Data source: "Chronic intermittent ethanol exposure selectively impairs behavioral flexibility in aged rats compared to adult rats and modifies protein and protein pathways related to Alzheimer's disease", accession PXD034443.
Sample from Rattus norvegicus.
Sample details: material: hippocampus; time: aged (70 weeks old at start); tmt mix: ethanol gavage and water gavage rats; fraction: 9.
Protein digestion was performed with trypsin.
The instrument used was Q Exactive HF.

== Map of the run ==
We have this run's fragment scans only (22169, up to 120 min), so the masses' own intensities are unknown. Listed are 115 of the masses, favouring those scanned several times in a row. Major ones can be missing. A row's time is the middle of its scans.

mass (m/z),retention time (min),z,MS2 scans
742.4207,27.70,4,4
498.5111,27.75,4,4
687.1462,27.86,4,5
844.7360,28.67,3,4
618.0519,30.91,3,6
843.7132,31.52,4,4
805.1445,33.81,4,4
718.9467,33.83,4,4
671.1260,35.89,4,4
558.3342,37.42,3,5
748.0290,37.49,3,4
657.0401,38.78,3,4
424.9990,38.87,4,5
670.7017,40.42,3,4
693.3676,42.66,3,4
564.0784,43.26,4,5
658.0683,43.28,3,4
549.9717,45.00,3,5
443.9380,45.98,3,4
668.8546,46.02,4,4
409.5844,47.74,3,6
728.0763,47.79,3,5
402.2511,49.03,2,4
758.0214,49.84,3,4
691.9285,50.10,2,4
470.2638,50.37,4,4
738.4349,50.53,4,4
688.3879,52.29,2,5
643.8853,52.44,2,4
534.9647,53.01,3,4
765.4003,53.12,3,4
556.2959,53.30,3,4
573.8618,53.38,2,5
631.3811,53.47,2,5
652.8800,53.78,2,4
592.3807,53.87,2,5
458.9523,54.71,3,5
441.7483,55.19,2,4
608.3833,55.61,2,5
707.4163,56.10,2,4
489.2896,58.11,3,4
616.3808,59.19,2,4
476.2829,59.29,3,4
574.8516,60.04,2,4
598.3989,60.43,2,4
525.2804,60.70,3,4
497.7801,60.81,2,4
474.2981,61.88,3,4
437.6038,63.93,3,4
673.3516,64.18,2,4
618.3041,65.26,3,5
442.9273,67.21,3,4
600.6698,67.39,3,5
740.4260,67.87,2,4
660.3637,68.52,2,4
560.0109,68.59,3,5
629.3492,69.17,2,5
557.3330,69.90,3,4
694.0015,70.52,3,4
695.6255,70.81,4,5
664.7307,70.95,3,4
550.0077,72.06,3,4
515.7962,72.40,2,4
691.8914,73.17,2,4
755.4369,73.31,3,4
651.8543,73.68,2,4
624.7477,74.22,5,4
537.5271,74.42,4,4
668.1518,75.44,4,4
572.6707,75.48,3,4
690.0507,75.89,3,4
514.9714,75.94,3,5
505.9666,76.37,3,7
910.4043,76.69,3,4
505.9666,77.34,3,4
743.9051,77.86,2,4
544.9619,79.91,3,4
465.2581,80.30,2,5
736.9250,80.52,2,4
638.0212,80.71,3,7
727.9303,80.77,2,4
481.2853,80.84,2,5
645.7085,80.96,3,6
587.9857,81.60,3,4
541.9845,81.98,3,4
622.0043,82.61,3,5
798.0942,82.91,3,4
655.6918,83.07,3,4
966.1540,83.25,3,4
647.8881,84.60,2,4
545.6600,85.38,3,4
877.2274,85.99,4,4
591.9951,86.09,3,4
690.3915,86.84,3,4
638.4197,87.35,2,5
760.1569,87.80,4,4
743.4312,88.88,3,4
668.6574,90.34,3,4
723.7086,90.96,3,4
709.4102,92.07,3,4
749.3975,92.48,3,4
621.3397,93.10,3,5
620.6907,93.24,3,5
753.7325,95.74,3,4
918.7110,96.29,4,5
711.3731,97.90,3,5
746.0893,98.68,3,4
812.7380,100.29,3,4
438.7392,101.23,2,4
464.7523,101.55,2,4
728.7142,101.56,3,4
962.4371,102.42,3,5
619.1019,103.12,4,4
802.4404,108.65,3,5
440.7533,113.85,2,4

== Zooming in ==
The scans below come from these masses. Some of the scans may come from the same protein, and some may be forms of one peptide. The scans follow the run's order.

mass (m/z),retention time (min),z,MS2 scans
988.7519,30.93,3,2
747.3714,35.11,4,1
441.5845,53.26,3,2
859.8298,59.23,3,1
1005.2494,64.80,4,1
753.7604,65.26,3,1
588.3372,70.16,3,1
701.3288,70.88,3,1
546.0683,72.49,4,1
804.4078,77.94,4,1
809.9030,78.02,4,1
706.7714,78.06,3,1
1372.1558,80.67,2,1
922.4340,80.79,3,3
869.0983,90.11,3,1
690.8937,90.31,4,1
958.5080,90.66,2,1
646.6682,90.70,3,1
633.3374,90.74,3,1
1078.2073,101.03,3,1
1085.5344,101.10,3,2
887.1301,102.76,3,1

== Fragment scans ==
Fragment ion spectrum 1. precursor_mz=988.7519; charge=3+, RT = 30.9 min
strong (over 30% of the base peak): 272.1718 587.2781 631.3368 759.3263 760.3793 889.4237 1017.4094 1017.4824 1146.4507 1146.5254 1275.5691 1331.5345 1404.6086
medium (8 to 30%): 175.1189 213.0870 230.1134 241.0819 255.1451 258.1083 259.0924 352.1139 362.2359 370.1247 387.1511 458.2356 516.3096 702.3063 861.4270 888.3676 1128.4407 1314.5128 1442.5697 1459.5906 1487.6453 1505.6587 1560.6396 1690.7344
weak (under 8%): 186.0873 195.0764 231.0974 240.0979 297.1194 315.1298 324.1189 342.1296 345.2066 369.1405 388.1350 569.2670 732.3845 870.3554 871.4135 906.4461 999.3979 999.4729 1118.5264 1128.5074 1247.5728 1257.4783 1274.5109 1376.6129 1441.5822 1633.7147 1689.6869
Peak identities: 175.12 is y1, 272.17 is y2, 458.24 is y4, 587.28 is y5, 702.31 is y6, 759.33 is y7, 888.37 is y8, 1017.41 is y9, 1146.45 is y10, 1274.51 is y11, 1331.53 is y12, 1459.59 is y13, 1560.64 is y14, 1689.69 is y15, 362.24 is b1, 516.31 is b3, 631.34 is b4, 760.38 is b5, 889.42 is b6, 1017.48 is b7, 1146.53 is b8, 1275.57 is b9, 1404.61 is b10, 1505.66 is b11, 1633.71 is b12, 1690.73 is b13, 255.15 is y2-NH3, 569.27 is y5-H2O, 870.36 is y8-H2O, 999.40 is y9-H2O, 1128.44 is y10-H2O, 1257.48 is y11-NH3, 1314.51 is y12-NH3, 1441.58 is y13-H2O, 1442.57 is y13-NH3, 871.41 is b6-H2O, 999.47 is b7-H2O, 1128.51 is b8-H2O, 1487.65 is b11-H2O, 732.38 is a5, 861.43 is a6, 1118.53 is a8, 1247.57 is a9, 1376.61 is a10, 186.09 is QG internal, 213.09 is ET-H2O internal, 230.11 is TQ internal, 231.10 is ET internal, 240.10 is EQ-H2O internal, 241.08 is EE-H2O internal, 258.11 is EQ internal, 259.09 is EE internal, 297.12 is GQE-H2O internal, 315.13 is GQE internal, 369.14 is EEQ-H2O internal, 370.12 is EEE-H2O internal, 387.15 is EEQ internal, 388.14 is EEE internal
Potential peptides:
1. (tmtpro)-GPGDEEQEEETQGQEEEGDEGEPR (very high)

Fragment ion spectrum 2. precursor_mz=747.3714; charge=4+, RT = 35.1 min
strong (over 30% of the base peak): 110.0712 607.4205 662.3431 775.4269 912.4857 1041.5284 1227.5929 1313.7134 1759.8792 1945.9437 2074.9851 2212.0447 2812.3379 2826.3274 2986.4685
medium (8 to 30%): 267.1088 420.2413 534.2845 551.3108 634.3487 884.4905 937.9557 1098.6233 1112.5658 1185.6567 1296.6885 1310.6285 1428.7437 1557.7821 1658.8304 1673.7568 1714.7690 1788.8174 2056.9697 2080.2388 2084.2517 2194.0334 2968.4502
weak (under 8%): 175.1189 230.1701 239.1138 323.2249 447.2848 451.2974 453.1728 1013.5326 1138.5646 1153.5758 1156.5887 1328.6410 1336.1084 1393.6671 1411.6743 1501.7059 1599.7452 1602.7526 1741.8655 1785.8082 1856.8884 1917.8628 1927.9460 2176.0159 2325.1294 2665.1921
Peak identities: 175.12 is y1, 607.42 is y2, 1098.62 is y7, 1185.66 is y8, 1313.71 is y9, 1428.74 is y10, 1557.78 is y11, 1658.83 is y12, 1759.88 is y13, 937.96 is y14 2+, 1945.94 is y15, 2074.99 is y16, 2212.04 is y17, 2325.13 is y18, 420.24 is b1, 534.28 is b2, 662.34 is b3, 775.43 is b4, 912.49 is b5, 1041.53 is b6, 1112.57 is b7, 1227.59 is b8, 1328.64 is b9, 1673.76 is b12, 2812.34 is b20, 1296.69 is y9-NH3, 1741.87 is y13-H2O, 1856.89 is y14-H2O, 1927.95 is y15-H2O, 2056.97 is y16-H2O, 2194.03 is y17-H2O, 1310.63 is b9-H2O, 1411.67 is b10-H2O, 634.35 is a3, 884.49 is a5, 1013.53 is a6, 2986.47 is precursor, 239.11 is HE-CO internal, 267.11 is HE internal, 453.17 is HEAD internal, 110.07 is imm H
Potential peptides:
1. (tmtpro)-DNQIHEADTTEDQSGATFDK(tmtpro)R (very high)

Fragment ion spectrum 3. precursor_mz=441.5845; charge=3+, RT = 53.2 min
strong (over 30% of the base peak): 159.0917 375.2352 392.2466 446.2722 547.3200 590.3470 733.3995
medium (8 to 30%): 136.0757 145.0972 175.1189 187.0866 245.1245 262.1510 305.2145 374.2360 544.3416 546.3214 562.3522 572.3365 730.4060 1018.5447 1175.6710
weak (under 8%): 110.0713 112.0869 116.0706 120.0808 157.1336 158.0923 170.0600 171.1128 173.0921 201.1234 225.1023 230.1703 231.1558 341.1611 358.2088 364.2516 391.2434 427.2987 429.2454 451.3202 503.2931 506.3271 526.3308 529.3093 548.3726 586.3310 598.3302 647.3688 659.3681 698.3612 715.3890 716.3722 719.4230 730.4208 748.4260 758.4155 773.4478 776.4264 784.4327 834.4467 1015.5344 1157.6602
Peak identities: 175.12 is y1, 262.15 is y2, 375.24 is y3, 446.27 is y4, 547.32 is y5, 733.40 is y6, 834.45 is y7, 392.25 is b1, 590.35 is b3, 776.43 is b4, 158.09 is y1-NH3, 245.12 is y2-NH3, 358.21 is y3-NH3, 429.25 is y4-NH3, 529.31 is y5-H2O, 715.39 is y6-H2O, 716.37 is y6-NH3, 572.34 is b3-H2O, 758.42 is b4-H2O, 364.25 is a1, 562.35 is a3, 145.10 is TA-CO internal, 173.09 is TA internal, 201.12 is LS internal, 112.09 is imm R-NH3, 159.09 is imm W, 305.21 is tag ion
Potential peptides:
1. (tmtpro)-SPTWTALSR (very high)

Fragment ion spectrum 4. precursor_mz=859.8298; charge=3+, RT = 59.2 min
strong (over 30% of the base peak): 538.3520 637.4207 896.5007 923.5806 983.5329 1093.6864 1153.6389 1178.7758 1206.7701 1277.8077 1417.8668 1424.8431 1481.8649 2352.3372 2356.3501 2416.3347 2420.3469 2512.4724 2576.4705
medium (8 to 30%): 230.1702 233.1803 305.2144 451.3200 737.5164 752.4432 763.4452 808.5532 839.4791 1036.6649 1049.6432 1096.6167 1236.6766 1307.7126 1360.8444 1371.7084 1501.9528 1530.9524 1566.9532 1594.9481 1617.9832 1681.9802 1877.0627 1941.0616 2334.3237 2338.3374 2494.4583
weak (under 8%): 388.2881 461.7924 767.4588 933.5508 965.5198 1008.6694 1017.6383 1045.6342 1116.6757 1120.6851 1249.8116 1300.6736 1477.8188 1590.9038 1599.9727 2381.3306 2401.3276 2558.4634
Peak identities: 451.32 is y1, 538.35 is y2, 637.42 is y3, 752.44 is y4, 839.48 is y5, 896.50 is y6, 983.53 is y7, 1096.62 is y8, 1153.64 is y9, 1300.67 is y10, 1371.71 is y11, 737.52 is b1, 808.55 is b2, 923.58 is b3, 1036.66 is b4, 1093.69 is b5, 1206.77 is b6, 1277.81 is b7, 1424.84 is b8, 1481.86 is b9, 1594.95 is b10, 1681.98 is b11, 1941.06 is b14, 965.52 is y7-H2O, 1236.68 is y10-CH4SO, 1307.71 is y11-CH4SO, 1477.82 is y13-CH4SO, 1590.90 is y14-CH4SO, 1360.84 is b8-CH4SO, 1417.87 is b9-CH4SO, 1530.95 is b10-CH4SO, 1617.98 is b11-CH4SO, 1877.06 is b14-CH4SO, 1008.67 is a4, 1178.78 is a6, 1249.81 is a7, 1566.95 is a10, 305.21 is tag ion
Potential peptides:
1. (tmtpro)-K(tmtpro)ADIGIAM(ox)GISGSDVSK(tmtpro) (very high)

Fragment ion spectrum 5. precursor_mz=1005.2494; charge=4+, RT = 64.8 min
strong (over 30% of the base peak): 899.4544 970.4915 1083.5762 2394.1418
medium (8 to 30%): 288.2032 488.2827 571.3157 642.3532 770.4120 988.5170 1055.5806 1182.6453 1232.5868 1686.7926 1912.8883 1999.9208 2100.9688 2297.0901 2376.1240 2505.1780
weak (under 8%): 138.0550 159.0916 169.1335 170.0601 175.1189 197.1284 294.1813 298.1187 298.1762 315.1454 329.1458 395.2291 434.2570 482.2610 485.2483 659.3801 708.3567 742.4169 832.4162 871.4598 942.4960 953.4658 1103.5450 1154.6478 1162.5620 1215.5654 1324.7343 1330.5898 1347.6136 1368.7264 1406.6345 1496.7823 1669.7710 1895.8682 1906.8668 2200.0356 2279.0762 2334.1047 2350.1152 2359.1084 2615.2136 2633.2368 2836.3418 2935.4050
Peak identities: 175.12 is y1, 288.20 is y2, 488.28 is y4, 832.42 is y7, 988.52 is y8, 1103.55 is y9, 1232.59 is y10, 1347.61 is y11, 1686.79 is y14, 1912.89 is y16, 1999.92 is y17, 2100.97 is y18, 2200.04 is y19, 2297.09 is y20, 2394.14 is y21, 2836.34 is y24, 2935.41 is y25, 434.26 is b1, 571.32 is b2, 642.35 is b3, 770.41 is b4, 899.45 is b5, 970.49 is b6, 1083.58 is b7, 1182.65 is b8, 1368.73 is b9, 1496.78 is b10, 1215.57 is y10-NH3, 1330.59 is y11-NH3, 1669.77 is y14-NH3, 1895.87 is y16-NH3, 2279.08 is y20-H2O, 2376.12 is y21-H2O, 2505.18 is y22-NH3, 2633.24 is y23-NH3, 953.47 is b6-NH3, 742.42 is a4, 871.46 is a5, 942.50 is a6, 1055.58 is a7, 1154.65 is a8, 169.13 is PV-CO internal, 197.13 is PV internal, 294.18 is PPV internal, 298.18 is PVT internal, 315.15 is WQ internal, 329.15 is AQE internal, 395.23 is PPVT internal, 482.26 is PPVTS internal, 159.09 is imm W
Potential peptides:
1. (tmtpro)-EHAQEAIVWQQPPVTSPEPLEDEDRQTDAELR (very high)

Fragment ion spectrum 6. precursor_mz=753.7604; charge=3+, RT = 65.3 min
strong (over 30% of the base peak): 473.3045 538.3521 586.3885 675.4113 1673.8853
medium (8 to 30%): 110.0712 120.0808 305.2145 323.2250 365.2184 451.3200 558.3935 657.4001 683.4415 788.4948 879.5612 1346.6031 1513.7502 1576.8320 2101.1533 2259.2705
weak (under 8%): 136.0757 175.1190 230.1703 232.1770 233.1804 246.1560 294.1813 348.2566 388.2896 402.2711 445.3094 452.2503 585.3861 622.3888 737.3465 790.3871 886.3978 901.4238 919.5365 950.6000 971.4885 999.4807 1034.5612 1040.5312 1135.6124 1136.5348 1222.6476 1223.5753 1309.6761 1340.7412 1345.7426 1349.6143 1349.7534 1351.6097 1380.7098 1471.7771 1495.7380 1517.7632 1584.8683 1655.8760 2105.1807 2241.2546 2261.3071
Peak identities: 451.32 is y1, 538.35 is y2, 675.41 is y3, 788.49 is y4, 919.54 is y5, 1034.56 is y6, 1135.61 is y7, 1222.65 is y8, 1309.68 is y9, 1380.71 is y10, 1576.83 is y12, 1673.89 is y13, 402.27 is b1, 473.30 is b2, 586.39 is b3, 683.44 is b4, 879.56 is b6, 950.60 is b7, 1340.74 is b11, 1471.78 is b12, 1584.87 is b13, 657.40 is y3-H2O, 1655.88 is y13-H2O, 445.31 is a2, 558.39 is a3, 2259.27 is precursor, 294.18 is PPV internal, 365.22 is PPVA internal, 452.25 is PPVAS internal, 110.07 is imm H, 305.21 is tag ion
Potential peptides:
1. (tmtpro)-PAIPPVASSTDMLHSK(tmtpro) (very high)

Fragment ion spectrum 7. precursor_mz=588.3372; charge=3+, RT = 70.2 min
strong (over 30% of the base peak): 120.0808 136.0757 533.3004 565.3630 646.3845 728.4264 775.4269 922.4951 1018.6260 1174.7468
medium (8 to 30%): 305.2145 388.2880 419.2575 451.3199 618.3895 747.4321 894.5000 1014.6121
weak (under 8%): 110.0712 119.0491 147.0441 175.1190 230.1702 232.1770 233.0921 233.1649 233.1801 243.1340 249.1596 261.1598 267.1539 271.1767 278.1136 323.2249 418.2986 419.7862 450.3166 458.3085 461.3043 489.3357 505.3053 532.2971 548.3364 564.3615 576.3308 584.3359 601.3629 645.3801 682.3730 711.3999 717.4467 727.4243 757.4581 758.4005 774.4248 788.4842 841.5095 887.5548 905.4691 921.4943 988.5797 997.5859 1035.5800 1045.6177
Peak identities: 451.32 is y1, 565.36 is y2, 728.43 is y3, 841.51 is y4, 988.58 is y5, 419.26 is b1, 533.30 is b2, 646.38 is b3, 775.43 is b4, 922.50 is b5, 1035.58 is b6, 548.34 is y2-NH3, 711.40 is y3-NH3, 758.40 is b4-NH3, 905.47 is b5-NH3, 505.31 is a2, 618.39 is a3, 747.43 is a4, 894.50 is a5, 233.16 is FI-CO internal, 243.13 is LE internal, 261.16 is FI internal, 278.11 is YN internal, 120.08 is imm F, 136.08 is imm Y, 305.21 is tag ion
Potential peptides:
1. (tmtpro)-NNLEFIYNK(tmtpro) (very high)

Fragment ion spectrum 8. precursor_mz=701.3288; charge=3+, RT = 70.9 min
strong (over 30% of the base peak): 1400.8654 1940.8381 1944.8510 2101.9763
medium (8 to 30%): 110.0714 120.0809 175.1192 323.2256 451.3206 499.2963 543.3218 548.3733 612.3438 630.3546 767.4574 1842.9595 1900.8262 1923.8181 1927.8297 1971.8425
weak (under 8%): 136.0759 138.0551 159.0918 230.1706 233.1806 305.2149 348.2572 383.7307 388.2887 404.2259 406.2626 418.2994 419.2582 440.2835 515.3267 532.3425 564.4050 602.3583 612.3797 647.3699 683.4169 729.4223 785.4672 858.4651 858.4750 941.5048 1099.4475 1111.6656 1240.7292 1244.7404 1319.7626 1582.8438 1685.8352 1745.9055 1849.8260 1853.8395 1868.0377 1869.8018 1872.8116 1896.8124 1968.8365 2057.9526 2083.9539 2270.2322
Peak identities: none
Potential peptides: unknown

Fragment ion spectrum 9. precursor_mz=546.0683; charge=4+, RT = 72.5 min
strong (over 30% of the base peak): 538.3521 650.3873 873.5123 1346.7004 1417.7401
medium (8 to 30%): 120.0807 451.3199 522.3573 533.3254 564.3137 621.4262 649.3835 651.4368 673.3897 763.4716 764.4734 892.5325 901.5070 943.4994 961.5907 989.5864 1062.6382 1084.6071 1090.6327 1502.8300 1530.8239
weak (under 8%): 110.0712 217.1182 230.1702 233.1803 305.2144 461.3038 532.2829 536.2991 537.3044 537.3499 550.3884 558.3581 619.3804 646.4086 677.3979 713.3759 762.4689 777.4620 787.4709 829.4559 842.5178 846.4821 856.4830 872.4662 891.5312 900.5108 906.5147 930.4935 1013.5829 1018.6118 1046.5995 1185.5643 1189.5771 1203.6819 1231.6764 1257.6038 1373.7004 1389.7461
Peak identities: 451.32 is y1, 538.35 is y2, 651.44 is y3, 873.51 is b5, 1084.61 is b7, 1231.68 is b8, 1346.70 is b9, 1417.74 is b10, 1530.82 is b11, 1502.83 is y11-H2O, 856.48 is b5-NH3, 1203.68 is a8, 1389.75 is a10, 120.08 is imm F, 305.21 is tag ion
Potential peptides:
1. (tmtpro)-SLRPDPNFDALISK(tmtpro) (very high)

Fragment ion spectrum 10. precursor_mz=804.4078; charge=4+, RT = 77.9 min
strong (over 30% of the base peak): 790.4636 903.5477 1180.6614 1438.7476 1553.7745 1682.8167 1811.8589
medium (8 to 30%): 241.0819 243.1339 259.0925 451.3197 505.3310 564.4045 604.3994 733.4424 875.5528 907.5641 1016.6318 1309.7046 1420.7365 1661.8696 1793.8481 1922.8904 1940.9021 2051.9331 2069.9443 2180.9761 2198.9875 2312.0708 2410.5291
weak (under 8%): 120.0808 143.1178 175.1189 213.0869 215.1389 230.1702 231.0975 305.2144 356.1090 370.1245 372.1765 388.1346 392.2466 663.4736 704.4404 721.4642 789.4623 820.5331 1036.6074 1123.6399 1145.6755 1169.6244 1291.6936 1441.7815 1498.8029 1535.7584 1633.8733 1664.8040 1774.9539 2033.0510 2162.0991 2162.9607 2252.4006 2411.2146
Peak identities: 175.12 is y1, 721.46 is y3, 820.53 is y4, 907.56 is y5, 1036.61 is y6, 1123.64 is y7, 1180.66 is y8, 1309.70 is y9, 1438.75 is y10, 1553.77 is y11, 1682.82 is y12, 1811.86 is y13, 1940.90 is y14, 2069.94 is y15, 2198.99 is y16, 2312.07 is y17, 392.25 is b1, 505.33 is b2, 604.40 is b3, 733.44 is b4, 790.46 is b5, 903.55 is b6, 1016.63 is b7, 1145.68 is b8, 704.44 is y3-NH3, 1291.69 is y9-H2O, 1420.74 is y10-H2O, 1535.76 is y11-H2O, 1664.80 is y12-H2O, 1793.85 is y13-H2O, 1922.89 is y14-H2O, 2051.93 is y15-H2O, 2180.98 is y16-H2O, 875.55 is a6, 215.14 is IE-CO internal, 231.10 is EE-CO internal, 241.08 is EE-H2O internal, 243.13 is IE internal, 259.09 is EE internal, 370.12 is EEE-H2O internal, 372.18 is IEE internal, 388.13 is EEE internal, 305.21 is tag ion
Potential peptides:
1. (tmtpro)-SIVEGIIEEEEEDEEGSESVNK(tmtpro)R (very high)

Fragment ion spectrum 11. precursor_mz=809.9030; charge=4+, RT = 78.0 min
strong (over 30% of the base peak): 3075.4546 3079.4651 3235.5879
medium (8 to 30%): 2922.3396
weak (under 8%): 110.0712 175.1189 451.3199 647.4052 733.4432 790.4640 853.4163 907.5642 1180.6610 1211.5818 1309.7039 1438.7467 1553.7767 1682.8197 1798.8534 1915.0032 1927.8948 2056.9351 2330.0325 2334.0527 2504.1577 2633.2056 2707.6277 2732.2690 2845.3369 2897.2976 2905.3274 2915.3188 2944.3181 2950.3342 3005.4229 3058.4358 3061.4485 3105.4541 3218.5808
Peak identities: 175.12 is y1, 907.56 is y5, 1180.66 is y8, 1309.70 is y9, 1438.75 is y10, 1553.78 is y11, 1682.82 is y12, 2334.05 is y17, 2504.16 is y19, 2633.21 is y20, 2732.27 is y21, 2845.34 is y22, 733.44 is b4, 790.46 is b5, 1798.85 is b13, 1927.89 is b14, 2056.94 is b15, 2330.03 is b18
Potential peptides:
1. (tmtpro)-SIVEGIIEEEEEDEEGSESVNK(tmtpro)R with a sodium ion in place of a proton (+21.982 Da); the site is not settled (low)

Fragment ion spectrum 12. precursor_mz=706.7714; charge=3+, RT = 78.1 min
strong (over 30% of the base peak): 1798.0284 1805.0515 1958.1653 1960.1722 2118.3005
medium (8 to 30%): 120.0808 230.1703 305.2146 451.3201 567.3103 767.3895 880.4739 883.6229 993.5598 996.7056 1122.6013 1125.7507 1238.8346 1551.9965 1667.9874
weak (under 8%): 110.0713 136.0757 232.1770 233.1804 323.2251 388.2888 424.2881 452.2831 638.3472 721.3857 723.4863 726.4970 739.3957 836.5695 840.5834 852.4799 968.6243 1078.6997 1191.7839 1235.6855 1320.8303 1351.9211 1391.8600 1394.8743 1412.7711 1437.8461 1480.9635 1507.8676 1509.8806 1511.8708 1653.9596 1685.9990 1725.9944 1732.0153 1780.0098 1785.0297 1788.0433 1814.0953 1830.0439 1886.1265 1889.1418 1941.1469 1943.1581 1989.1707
Peak identities: 451.32 is y1, 883.62 is y2, 996.71 is y3, 1125.75 is y4, 1238.83 is y5, 1351.92 is y6, 1480.96 is y7, 1552.00 is y8, 452.28 is b1, 567.31 is b2, 638.35 is b3, 767.39 is b4, 880.47 is b5, 993.56 is b6, 1122.60 is b7, 1235.69 is b8, 1667.99 is b9, 424.29 is a1, 739.40 is a4, 852.48 is a5, 2118.30 is precursor, 120.08 is imm F, 305.21 is tag ion
Potential peptides:
1. (tmtpro)-FDAELLEIK(tmtpro)K(tmtpro) (very high)

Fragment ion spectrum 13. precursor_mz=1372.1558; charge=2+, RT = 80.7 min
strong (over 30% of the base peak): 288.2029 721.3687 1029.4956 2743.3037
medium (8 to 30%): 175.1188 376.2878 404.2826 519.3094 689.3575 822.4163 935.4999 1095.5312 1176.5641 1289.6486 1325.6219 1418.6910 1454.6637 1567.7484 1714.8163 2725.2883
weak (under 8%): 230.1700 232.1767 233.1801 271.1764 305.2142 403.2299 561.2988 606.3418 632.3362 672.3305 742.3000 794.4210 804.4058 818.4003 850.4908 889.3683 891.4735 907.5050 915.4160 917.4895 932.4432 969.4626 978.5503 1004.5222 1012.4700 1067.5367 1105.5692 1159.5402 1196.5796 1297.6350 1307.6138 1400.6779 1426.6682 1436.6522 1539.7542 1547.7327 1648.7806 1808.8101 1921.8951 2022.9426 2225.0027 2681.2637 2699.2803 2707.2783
Peak identities: 175.12 is y1, 288.20 is y2, 403.23 is y3, 561.30 is y5, 632.34 is y6, 689.36 is y7, 818.40 is y8, 932.44 is y9, 1029.50 is y10, 1176.56 is y11, 1289.65 is y12, 1418.69 is y13, 1547.73 is y14, 1648.78 is y15, 1808.81 is y16, 1921.90 is y17, 2022.94 is y18, 2225.00 is y20, 404.28 is b1, 519.31 is b2, 606.34 is b3, 721.37 is b4, 822.42 is b5, 935.50 is b6, 1095.53 is b7, 1196.58 is b8, 1325.62 is b9, 1454.66 is b10, 1567.75 is b11, 1714.82 is b12, 271.18 is y2-NH3, 672.33 is y7-NH3, 915.42 is y9-NH3, 1012.47 is y10-NH3, 1159.54 is y11-NH3, 1400.68 is y13-H2O, 804.41 is b5-H2O, 917.49 is b6-H2O, 1307.61 is b9-H2O, 1436.65 is b10-H2O, 376.29 is a1, 794.42 is a5, 907.51 is a6, 1067.54 is a7, 1297.64 is a9, 1426.67 is a10, 1539.75 is a11, 2743.30 is precursor, 305.21 is tag ion
Potential peptides:
1. (tmtpro)-VDSDTLC(cam)TEEIFPNEGAGTDLR (very high)

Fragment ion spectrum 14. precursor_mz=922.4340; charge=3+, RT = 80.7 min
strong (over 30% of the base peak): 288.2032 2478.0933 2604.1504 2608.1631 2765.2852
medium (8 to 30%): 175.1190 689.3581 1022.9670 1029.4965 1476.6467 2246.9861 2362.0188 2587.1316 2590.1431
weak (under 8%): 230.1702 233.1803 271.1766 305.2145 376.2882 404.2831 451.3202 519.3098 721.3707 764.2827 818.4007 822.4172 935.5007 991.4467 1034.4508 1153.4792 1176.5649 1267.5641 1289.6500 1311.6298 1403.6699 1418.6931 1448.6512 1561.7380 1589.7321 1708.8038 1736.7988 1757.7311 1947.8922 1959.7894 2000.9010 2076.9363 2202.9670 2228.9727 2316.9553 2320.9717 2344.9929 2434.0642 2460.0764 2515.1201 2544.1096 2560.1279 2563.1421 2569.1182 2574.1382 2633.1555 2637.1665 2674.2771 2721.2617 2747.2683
Relative to scan 13, this peptide measures about 21.98 Da heavier. Shared peaks include scan 13's y1, y2, y7, y8, y10, y11, y12 and y13. Moved by the same mass: that scan's b10 to 1476.65, b11 to 1589.73, b12 to 1736.80, y20 to 2246.99.
Peak identities: 175.12 is y1, 288.20 is y2, 689.36 is y7, 818.40 is y8, 1029.50 is y10, 1176.56 is y11, 1289.65 is y12, 1418.69 is y13, 1022.97 is y18 2+, 2246.99 is y20, 2362.02 is y21, 404.28 is b1, 519.31 is b2, 721.37 is b4, 822.42 is b5, 935.50 is b6, 1476.65 is b10, 1589.73 is b11, 1736.80 is b12, 1947.89 is b14, 2076.94 is b15, 2478.09 is b20, 271.18 is y2-NH3, 2228.97 is y20-H2O, 2344.99 is y21-NH3, 2460.08 is b20-H2O, 2574.14 is b21-NH3, 376.29 is a1, 1448.65 is a10, 1561.74 is a11, 1708.80 is a12, 2765.29 is precursor, 305.21 is tag ion
Potential peptides:
1. (tmtpro)-VDSDTLC(cam)TEEIFPNEGAGTDLR with a sodium ion in place of a proton (+21.982 Da) (unlocalised) (high)

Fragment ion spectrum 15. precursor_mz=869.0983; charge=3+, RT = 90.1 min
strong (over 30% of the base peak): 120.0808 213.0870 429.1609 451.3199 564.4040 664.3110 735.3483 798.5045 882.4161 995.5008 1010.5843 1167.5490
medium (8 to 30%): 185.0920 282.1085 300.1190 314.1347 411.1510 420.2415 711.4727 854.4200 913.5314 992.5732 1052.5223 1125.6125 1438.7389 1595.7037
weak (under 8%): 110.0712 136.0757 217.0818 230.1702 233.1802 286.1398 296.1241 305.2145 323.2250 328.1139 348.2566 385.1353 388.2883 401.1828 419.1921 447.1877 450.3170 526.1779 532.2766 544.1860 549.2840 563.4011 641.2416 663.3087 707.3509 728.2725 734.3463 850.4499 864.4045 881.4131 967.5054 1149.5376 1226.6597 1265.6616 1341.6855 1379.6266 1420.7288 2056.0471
Peak identities: 451.32 is y1, 564.40 is y2, 711.47 is y3, 798.50 is y4, 913.53 is y5, 1010.58 is y6, 1125.61 is y7, 1226.66 is y8, 1341.69 is y9, 1438.74 is y10, 420.24 is b1, 549.28 is b2, 664.31 is b3, 735.35 is b4, 882.42 is b5, 995.50 is b6, 1052.52 is b7, 1167.55 is b8, 1379.63 is b10, 1595.70 is b12, 992.57 is y6-H2O, 1420.73 is y10-H2O, 864.40 is b5-H2O, 1149.54 is b8-H2O, 707.35 is a4, 854.42 is a5, 967.51 is a6, 185.09 is DP-CO internal, 213.09 is DP internal, 217.08 is DT internal, 282.11 is PDS-H2O internal, 286.14 is LGD internal, 296.12 is PDT-H2O internal, 300.12 is PDS internal, 314.13 is PDT internal, 328.11 is DPD internal, 385.14 is GDPD internal, 429.16 is DPDT internal, 447.19 is PDSF internal, 641.24 is PDTDPD internal, 120.08 is imm F, 305.21 is tag ion
Potential peptides:
1. (tmtpro)-DEDAFLGDPDTDPDSFLK(tmtpro) (very high)

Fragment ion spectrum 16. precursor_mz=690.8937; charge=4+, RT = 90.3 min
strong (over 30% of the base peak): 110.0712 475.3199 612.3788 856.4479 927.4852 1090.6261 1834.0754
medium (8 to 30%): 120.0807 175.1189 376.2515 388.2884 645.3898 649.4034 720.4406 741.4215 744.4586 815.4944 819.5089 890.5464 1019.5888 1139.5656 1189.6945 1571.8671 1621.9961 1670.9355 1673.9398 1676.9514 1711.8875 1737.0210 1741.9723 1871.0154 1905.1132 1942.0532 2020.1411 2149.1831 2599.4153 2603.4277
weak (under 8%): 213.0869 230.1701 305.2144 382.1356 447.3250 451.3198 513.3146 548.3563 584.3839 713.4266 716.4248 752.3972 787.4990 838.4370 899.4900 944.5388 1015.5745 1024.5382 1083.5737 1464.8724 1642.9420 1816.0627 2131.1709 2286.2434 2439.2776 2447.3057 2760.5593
Peak identities: 175.12 is y1, 548.36 is y4, 649.40 is y5, 720.44 is y6, 819.51 is y7, 890.55 is y8, 1019.59 is y9, 1090.63 is y10, 1189.69 is y11, 1622.00 is y12, 1737.02 is y13, 1834.08 is y14, 1905.11 is y15, 2020.14 is y16, 2149.18 is y17, 2286.24 is y18, 376.25 is b1, 475.32 is b2, 612.38 is b3, 741.42 is b4, 856.45 is b5, 927.49 is b6, 1024.54 is b7, 1139.57 is b8, 1571.87 is b9, 1670.94 is b10, 1741.97 is b11, 1871.02 is b12, 1942.05 is b13, 1816.06 is y14-H2O, 944.54 is y15-NH3 2+, 2131.17 is y17-H2O, 838.44 is b5-H2O, 447.33 is a2, 584.38 is a3, 713.43 is a4, 899.49 is a6, 1642.94 is a10, 2760.56 is precursor, 213.09 is PD internal, 382.14 is HED internal, 645.39 is PDK(tmtpro) internal, 716.42 is APDK(tmtpro) internal, 744.46 is PDK(tmtpro)V internal, 815.49 is PDK(tmtpro)VA internal, 110.07 is imm H, 120.08 is imm F, 305.21 is tag ion
Potential peptides:
1. (tmtpro)-AVHEDAPDK(tmtpro)VAEAVATFLIR (very high)

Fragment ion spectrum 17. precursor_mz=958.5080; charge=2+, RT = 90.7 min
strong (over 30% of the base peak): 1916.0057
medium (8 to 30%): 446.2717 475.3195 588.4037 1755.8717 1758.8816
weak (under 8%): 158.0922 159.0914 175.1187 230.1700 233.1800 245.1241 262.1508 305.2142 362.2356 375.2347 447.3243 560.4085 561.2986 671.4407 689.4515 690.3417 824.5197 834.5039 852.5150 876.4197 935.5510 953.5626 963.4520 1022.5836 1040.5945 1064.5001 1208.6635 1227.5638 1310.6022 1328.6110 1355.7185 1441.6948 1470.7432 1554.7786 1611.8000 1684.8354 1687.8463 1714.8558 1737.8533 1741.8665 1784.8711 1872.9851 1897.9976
Peak identities: 175.12 is y1, 262.15 is y2, 375.23 is y3, 446.27 is y4, 561.30 is y5, 690.34 is y6, 876.42 is y7, 963.45 is y8, 1064.50 is y9, 1227.56 is y10, 1328.61 is y11, 1441.69 is y12, 1554.78 is y13, 362.24 is b1, 475.32 is b2, 588.40 is b3, 689.45 is b4, 852.52 is b5, 953.56 is b6, 1040.59 is b7, 1355.72 is b9, 1470.74 is b10, 158.09 is y1-NH3, 245.12 is y2-NH3, 1310.60 is y11-H2O, 671.44 is b4-H2O, 834.50 is b5-H2O, 935.55 is b6-H2O, 1022.58 is b7-H2O, 1208.66 is b8-H2O, 447.32 is a2, 560.41 is a3, 824.52 is a5, 1916.01 is precursor, 159.09 is imm W, 305.21 is tag ion
Potential peptides:
1. (tmtpro)-GLLTYTSWEDALSR (very high)

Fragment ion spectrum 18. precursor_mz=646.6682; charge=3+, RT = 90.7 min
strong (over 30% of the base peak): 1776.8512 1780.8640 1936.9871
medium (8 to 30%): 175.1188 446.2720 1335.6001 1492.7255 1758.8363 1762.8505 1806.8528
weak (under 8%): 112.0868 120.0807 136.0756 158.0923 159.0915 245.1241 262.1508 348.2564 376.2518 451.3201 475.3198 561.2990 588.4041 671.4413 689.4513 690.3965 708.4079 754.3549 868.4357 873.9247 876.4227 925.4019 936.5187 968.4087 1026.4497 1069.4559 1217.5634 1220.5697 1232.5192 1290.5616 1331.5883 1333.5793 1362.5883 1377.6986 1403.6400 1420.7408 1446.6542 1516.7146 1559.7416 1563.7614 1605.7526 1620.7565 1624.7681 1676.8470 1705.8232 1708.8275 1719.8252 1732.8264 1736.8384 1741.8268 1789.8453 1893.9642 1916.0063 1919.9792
Relative to scan 17, this peptide measures about 21.98 Da heavier. The peaks in common include that scan's b2, b3, b4, y1, y2, y4 and y5. Shifted by that mass: scan 17's b9 to 1377.70, b10 to 1492.73.
Peak identities: 175.12 is y1, 262.15 is y2, 446.27 is y4, 561.30 is y5, 475.32 is b2, 588.40 is b3, 689.45 is b4, 1377.70 is b9, 1492.73 is b10, 1563.76 is b11, 1676.85 is b12, 158.09 is y1-NH3, 245.12 is y2-NH3, 968.41 is y8-NH3, 1069.46 is y9-NH3, 1232.52 is y10-NH3, 1446.65 is y12-NH3, 1559.74 is y13-NH3, 671.44 is b4-H2O, 112.09 is imm R-NH3, 136.08 is imm Y, 159.09 is imm W
Potential peptides:
1. (tmtpro)-GLLTYTSWEDALSR + a sodium ion in place of a proton (+21.982 Da) (site open) (high)

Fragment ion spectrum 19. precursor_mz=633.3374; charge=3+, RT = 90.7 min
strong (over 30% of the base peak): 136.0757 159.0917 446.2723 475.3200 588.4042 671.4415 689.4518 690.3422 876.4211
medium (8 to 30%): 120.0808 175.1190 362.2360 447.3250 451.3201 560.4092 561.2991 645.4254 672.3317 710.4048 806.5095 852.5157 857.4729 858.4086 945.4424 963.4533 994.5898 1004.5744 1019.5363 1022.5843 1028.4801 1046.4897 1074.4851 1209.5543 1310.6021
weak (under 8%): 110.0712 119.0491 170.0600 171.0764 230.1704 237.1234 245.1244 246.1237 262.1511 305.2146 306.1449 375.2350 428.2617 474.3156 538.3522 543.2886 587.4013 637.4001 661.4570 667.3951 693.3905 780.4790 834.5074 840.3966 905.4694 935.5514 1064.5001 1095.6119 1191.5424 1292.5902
Against scan 17, this peptide measures about 18.01 Da lighter. The peaks in common include that scan's y1, y2, y3, y4, y5, y6, y7 and y8. Shifted by that mass: scan 17's b6 to 935.55, b7 to 1022.58, y9 to 1046.49, y10 to 1209.55, y11 to 1310.60.
Peak identities: 175.12 is y1, 262.15 is y2, 375.24 is y3, 446.27 is y4, 561.30 is y5, 690.34 is y6, 876.42 is y7, 963.45 is y8, 1046.49 is y9, 1209.55 is y10, 1310.60 is y11, 362.24 is b1, 475.32 is b2, 588.40 is b3, 689.45 is b4, 852.52 is b5, 935.55 is b6, 1022.58 is b7, 245.12 is y2-NH3, 428.26 is y4-H2O, 543.29 is y5-H2O, 672.33 is y6-H2O, 858.41 is y7-H2O, 945.44 is y8-H2O, 1028.48 is y9-H2O, 1191.54 is y10-H2O, 1292.59 is y11-H2O, 671.44 is b4-H2O, 834.51 is b5-H2O, 1004.57 is b7-H2O, 447.33 is a2, 560.41 is a3, 661.46 is a4, 994.59 is a7, 171.08 is T(-h2o)S internal, 136.08 is imm Y, 159.09 is imm W, 305.21 is tag ion
Potential peptides:
1. (tmtpro)-GLLTYT(-h2o)SWEDALSR (moderate)
2. (tmtpro)-GLLTYTS(-h2o)WEDALSR (very low)
Too few site-determining ions to place the modification firmly.

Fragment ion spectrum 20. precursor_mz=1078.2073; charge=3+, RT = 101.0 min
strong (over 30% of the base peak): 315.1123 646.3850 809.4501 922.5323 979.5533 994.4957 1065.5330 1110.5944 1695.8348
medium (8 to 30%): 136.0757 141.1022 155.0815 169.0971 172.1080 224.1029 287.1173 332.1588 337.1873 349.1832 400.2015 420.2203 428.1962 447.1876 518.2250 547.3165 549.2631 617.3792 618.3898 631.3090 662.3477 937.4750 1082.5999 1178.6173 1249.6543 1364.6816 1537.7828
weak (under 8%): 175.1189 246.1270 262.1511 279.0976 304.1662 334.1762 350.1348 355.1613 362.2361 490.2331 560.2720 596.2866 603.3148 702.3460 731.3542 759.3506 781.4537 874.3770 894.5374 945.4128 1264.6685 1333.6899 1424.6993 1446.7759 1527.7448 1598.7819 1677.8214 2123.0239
Peak identities: 175.12 is y1, 262.15 is y2, 349.18 is y3, 420.22 is y4, 549.26 is y5, 662.35 is y6, 937.48 is y8, 994.50 is y9, 1065.53 is y10, 1178.62 is y11, 1249.65 is y12, 1364.68 is y13, 1527.74 is y14, 1598.78 is y15, 1695.83 is y16, 2123.02 is y20, 362.24 is b1, 547.32 is b3, 646.39 is b4, 809.45 is b5, 922.53 is b6, 979.55 is b7, 1110.59 is b8, 1264.67 is b10, 1424.70 is b11, 1537.78 is b12, 332.16 is y3-NH3, 1677.82 is y16-H2O, 618.39 is a4, 781.45 is a5, 894.54 is a6, 1082.60 is a8, 141.10 is PA-CO internal, 155.08 is PG internal, 169.10 is PA internal, 279.10 is YD internal, 315.11 is PGC(cam) internal, 334.18 is YLG internal, 350.13 is AYD internal, 428.20 is PGC(cam)L internal, 447.19 is PAYD internal, 518.23 is PAYDA internal, 596.29 is PGC(cam)LPA internal, 631.31 is PAYDAL internal, 136.08 is imm Y
Potential peptides:
1. (tmtpro)-GQGVYLGMPGC(cam)LPAYDALAGQFIEASSR (very high)

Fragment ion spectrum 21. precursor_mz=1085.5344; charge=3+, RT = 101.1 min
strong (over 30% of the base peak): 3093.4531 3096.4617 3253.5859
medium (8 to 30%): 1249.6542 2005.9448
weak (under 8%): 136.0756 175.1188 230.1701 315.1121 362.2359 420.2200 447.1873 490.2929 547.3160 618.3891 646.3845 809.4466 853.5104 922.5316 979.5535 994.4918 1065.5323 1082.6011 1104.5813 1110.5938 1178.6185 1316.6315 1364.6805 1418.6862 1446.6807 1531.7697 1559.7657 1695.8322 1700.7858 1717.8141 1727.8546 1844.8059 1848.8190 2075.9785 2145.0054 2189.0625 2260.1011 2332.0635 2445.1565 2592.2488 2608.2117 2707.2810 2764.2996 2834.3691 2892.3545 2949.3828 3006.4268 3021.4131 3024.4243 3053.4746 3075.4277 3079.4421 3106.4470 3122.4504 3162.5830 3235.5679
Peak identities: none
Potential peptides: no reliable match

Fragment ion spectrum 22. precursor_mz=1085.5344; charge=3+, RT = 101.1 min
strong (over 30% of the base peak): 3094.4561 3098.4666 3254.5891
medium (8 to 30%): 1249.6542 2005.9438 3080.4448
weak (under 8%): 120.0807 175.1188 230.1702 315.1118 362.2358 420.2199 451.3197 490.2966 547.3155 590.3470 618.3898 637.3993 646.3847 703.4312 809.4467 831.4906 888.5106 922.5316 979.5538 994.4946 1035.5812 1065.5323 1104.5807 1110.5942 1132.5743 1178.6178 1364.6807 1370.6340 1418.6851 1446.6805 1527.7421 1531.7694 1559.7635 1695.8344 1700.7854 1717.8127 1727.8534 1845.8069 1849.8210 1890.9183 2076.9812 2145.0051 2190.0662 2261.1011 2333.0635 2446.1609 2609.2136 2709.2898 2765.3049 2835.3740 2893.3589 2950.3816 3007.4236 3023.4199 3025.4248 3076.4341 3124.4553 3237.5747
Peak identities: none
Potential peptides: unassigned

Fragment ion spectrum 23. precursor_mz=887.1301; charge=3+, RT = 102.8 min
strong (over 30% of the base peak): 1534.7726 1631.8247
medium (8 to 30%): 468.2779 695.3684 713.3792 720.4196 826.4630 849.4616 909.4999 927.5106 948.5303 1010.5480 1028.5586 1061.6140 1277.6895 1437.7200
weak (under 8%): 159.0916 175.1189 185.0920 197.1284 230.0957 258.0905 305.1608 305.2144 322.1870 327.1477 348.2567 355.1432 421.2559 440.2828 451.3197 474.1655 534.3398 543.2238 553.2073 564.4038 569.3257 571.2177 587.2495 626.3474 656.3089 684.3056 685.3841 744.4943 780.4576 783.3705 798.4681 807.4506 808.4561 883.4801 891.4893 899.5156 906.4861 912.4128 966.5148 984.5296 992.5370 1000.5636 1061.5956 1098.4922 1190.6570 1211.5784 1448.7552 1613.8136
Peak identities: 175.12 is y1, 322.19 is y2, 421.26 is y3, 534.34 is y4, 720.42 is y5, 849.46 is y6, 948.53 is y7, 1061.61 is y8, 1190.66 is y9, 1277.69 is y10, 1437.72 is y11, 1534.77 is y12, 1631.82 is y13, 468.28 is b1, 569.33 is b2, 626.35 is b3, 713.38 is b4, 826.46 is b5, 927.51 is b6, 1028.56 is b7, 305.16 is y2-NH3, 1613.81 is y13-H2O, 695.37 is b4-H2O, 808.46 is b5-H2O, 909.50 is b6-H2O, 1010.55 is b7-H2O, 440.28 is a1, 685.38 is a4, 798.47 is a5, 899.52 is a6, 1000.56 is a7, 230.10 is PC(cam)-CO internal, 258.09 is PC(cam) internal, 355.14 is PPC(cam) internal, 474.17 is PC(cam)SE internal, 571.22 is PPC(cam)SE internal, 587.25 is PC(cam)SEI internal, 684.31 is PPC(cam)SEI internal, 159.09 is imm W, 305.21 is tag ion
Potential peptides:
1. (tmtpro)-YTGSLTTPPC(cam)SEIVEWIVFR (very high)

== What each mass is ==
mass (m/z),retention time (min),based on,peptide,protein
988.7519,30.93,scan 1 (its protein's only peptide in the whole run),(tmtpro)-GPGDEEQEEETQGQEEEGDEGEPR,Rnf167 (rests on one peptide)
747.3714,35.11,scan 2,(tmtpro)-DNQIHEADTTEDQSGATFDK(tmtpro)R,Atp1a2
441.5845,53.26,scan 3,(tmtpro)-SPTWTALSR,Atp1a2
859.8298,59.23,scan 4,(tmtpro)-K(tmtpro)ADIGIAM(ox)GISGSDVSK(tmtpro),Atp1a2
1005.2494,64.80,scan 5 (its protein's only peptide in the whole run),(tmtpro)-EHAQEAIVWQQPPVTSPEPLEDEDRQTDAELR,Ppp1r16a (rests on one peptide)
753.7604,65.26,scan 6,(tmtpro)-PAIPPVASSTDMLHSK(tmtpro),Ckap5
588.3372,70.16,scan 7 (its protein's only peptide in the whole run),(tmtpro)-NNLEFIYNK(tmtpro),Tusc3 (rests on one peptide)
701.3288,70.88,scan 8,unknown,-
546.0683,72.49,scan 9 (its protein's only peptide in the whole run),(tmtpro)-SLRPDPNFDALISK(tmtpro),Ring1 (or a close relative) (rests on one peptide)
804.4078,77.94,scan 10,(tmtpro)-SIVEGIIEEEEEDEEGSESVNK(tmtpro)R,Ppme1
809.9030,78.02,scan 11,(tmtpro)-SIVEGIIEEEEEDEEGSESVNK(tmtpro)R + a sodium ion in place of a proton (+21.982 Da) (site open) (only a guess),"Ppme1, if the peptide is right"
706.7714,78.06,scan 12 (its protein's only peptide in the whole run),(tmtpro)-FDAELLEIK(tmtpro)K(tmtpro),Rwdd1 (rests on one peptide)
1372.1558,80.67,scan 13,(tmtpro)-VDSDTLC(cam)TEEIFPNEGAGTDLR,Ndufs1
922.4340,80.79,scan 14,(tmtpro)-VDSDTLC(cam)TEEIFPNEGAGTDLR + a sodium ion in place of a proton (+21.982 Da) (site open),Ndufs1
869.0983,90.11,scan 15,(tmtpro)-DEDAFLGDPDTDPDSFLK(tmtpro),Ggt7
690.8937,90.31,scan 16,(tmtpro)-AVHEDAPDK(tmtpro)VAEAVATFLIR,Ppme1
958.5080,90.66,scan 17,(tmtpro)-GLLTYTSWEDALSR,Ndufs1
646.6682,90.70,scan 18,"(tmtpro)-GLLTYTSWEDALSR and a sodium ion in place of a proton (+21.982 Da), position not fixed by the fragments",Ndufs1
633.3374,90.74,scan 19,(tmtpro)-GLLTYT(-h2o)SWEDALSR (site uncertain),Ndufs1
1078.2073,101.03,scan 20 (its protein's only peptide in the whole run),(tmtpro)-GQGVYLGMPGC(cam)LPAYDALAGQFIEASSR,Erp29 (rests on one peptide)
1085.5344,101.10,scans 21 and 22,unknown,-
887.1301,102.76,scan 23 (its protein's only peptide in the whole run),(tmtpro)-YTGSLTTPPC(cam)SEIVEWIVFR,Ptprg (rests on one peptide)

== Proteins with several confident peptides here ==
- Scans 2, 3 and 4: 3 peptides of Sodium/potassium-transporting ATPase subunit alpha-2 (Atp1a2, P06686). These scans cover residues 392-421 and 724-740 of its 1020 residues.
- Scans 10 and 16: 2 peptides of Protein phosphatase methylesterase 1 (Ppme1, Q4FZT2). These scans cover residues 249-271 and 350-369 of its 386 residues. Scan 11 may belong here too.
- Scans 13, 14, 17, 18 and 19: 2 peptides of NADH-ubiquinone oxidoreductase 75 kDa subunit, mitochondrial (Ndufs1, Q66HF1). These scans cover residues 312-325 and 361-382 of its 727 residues.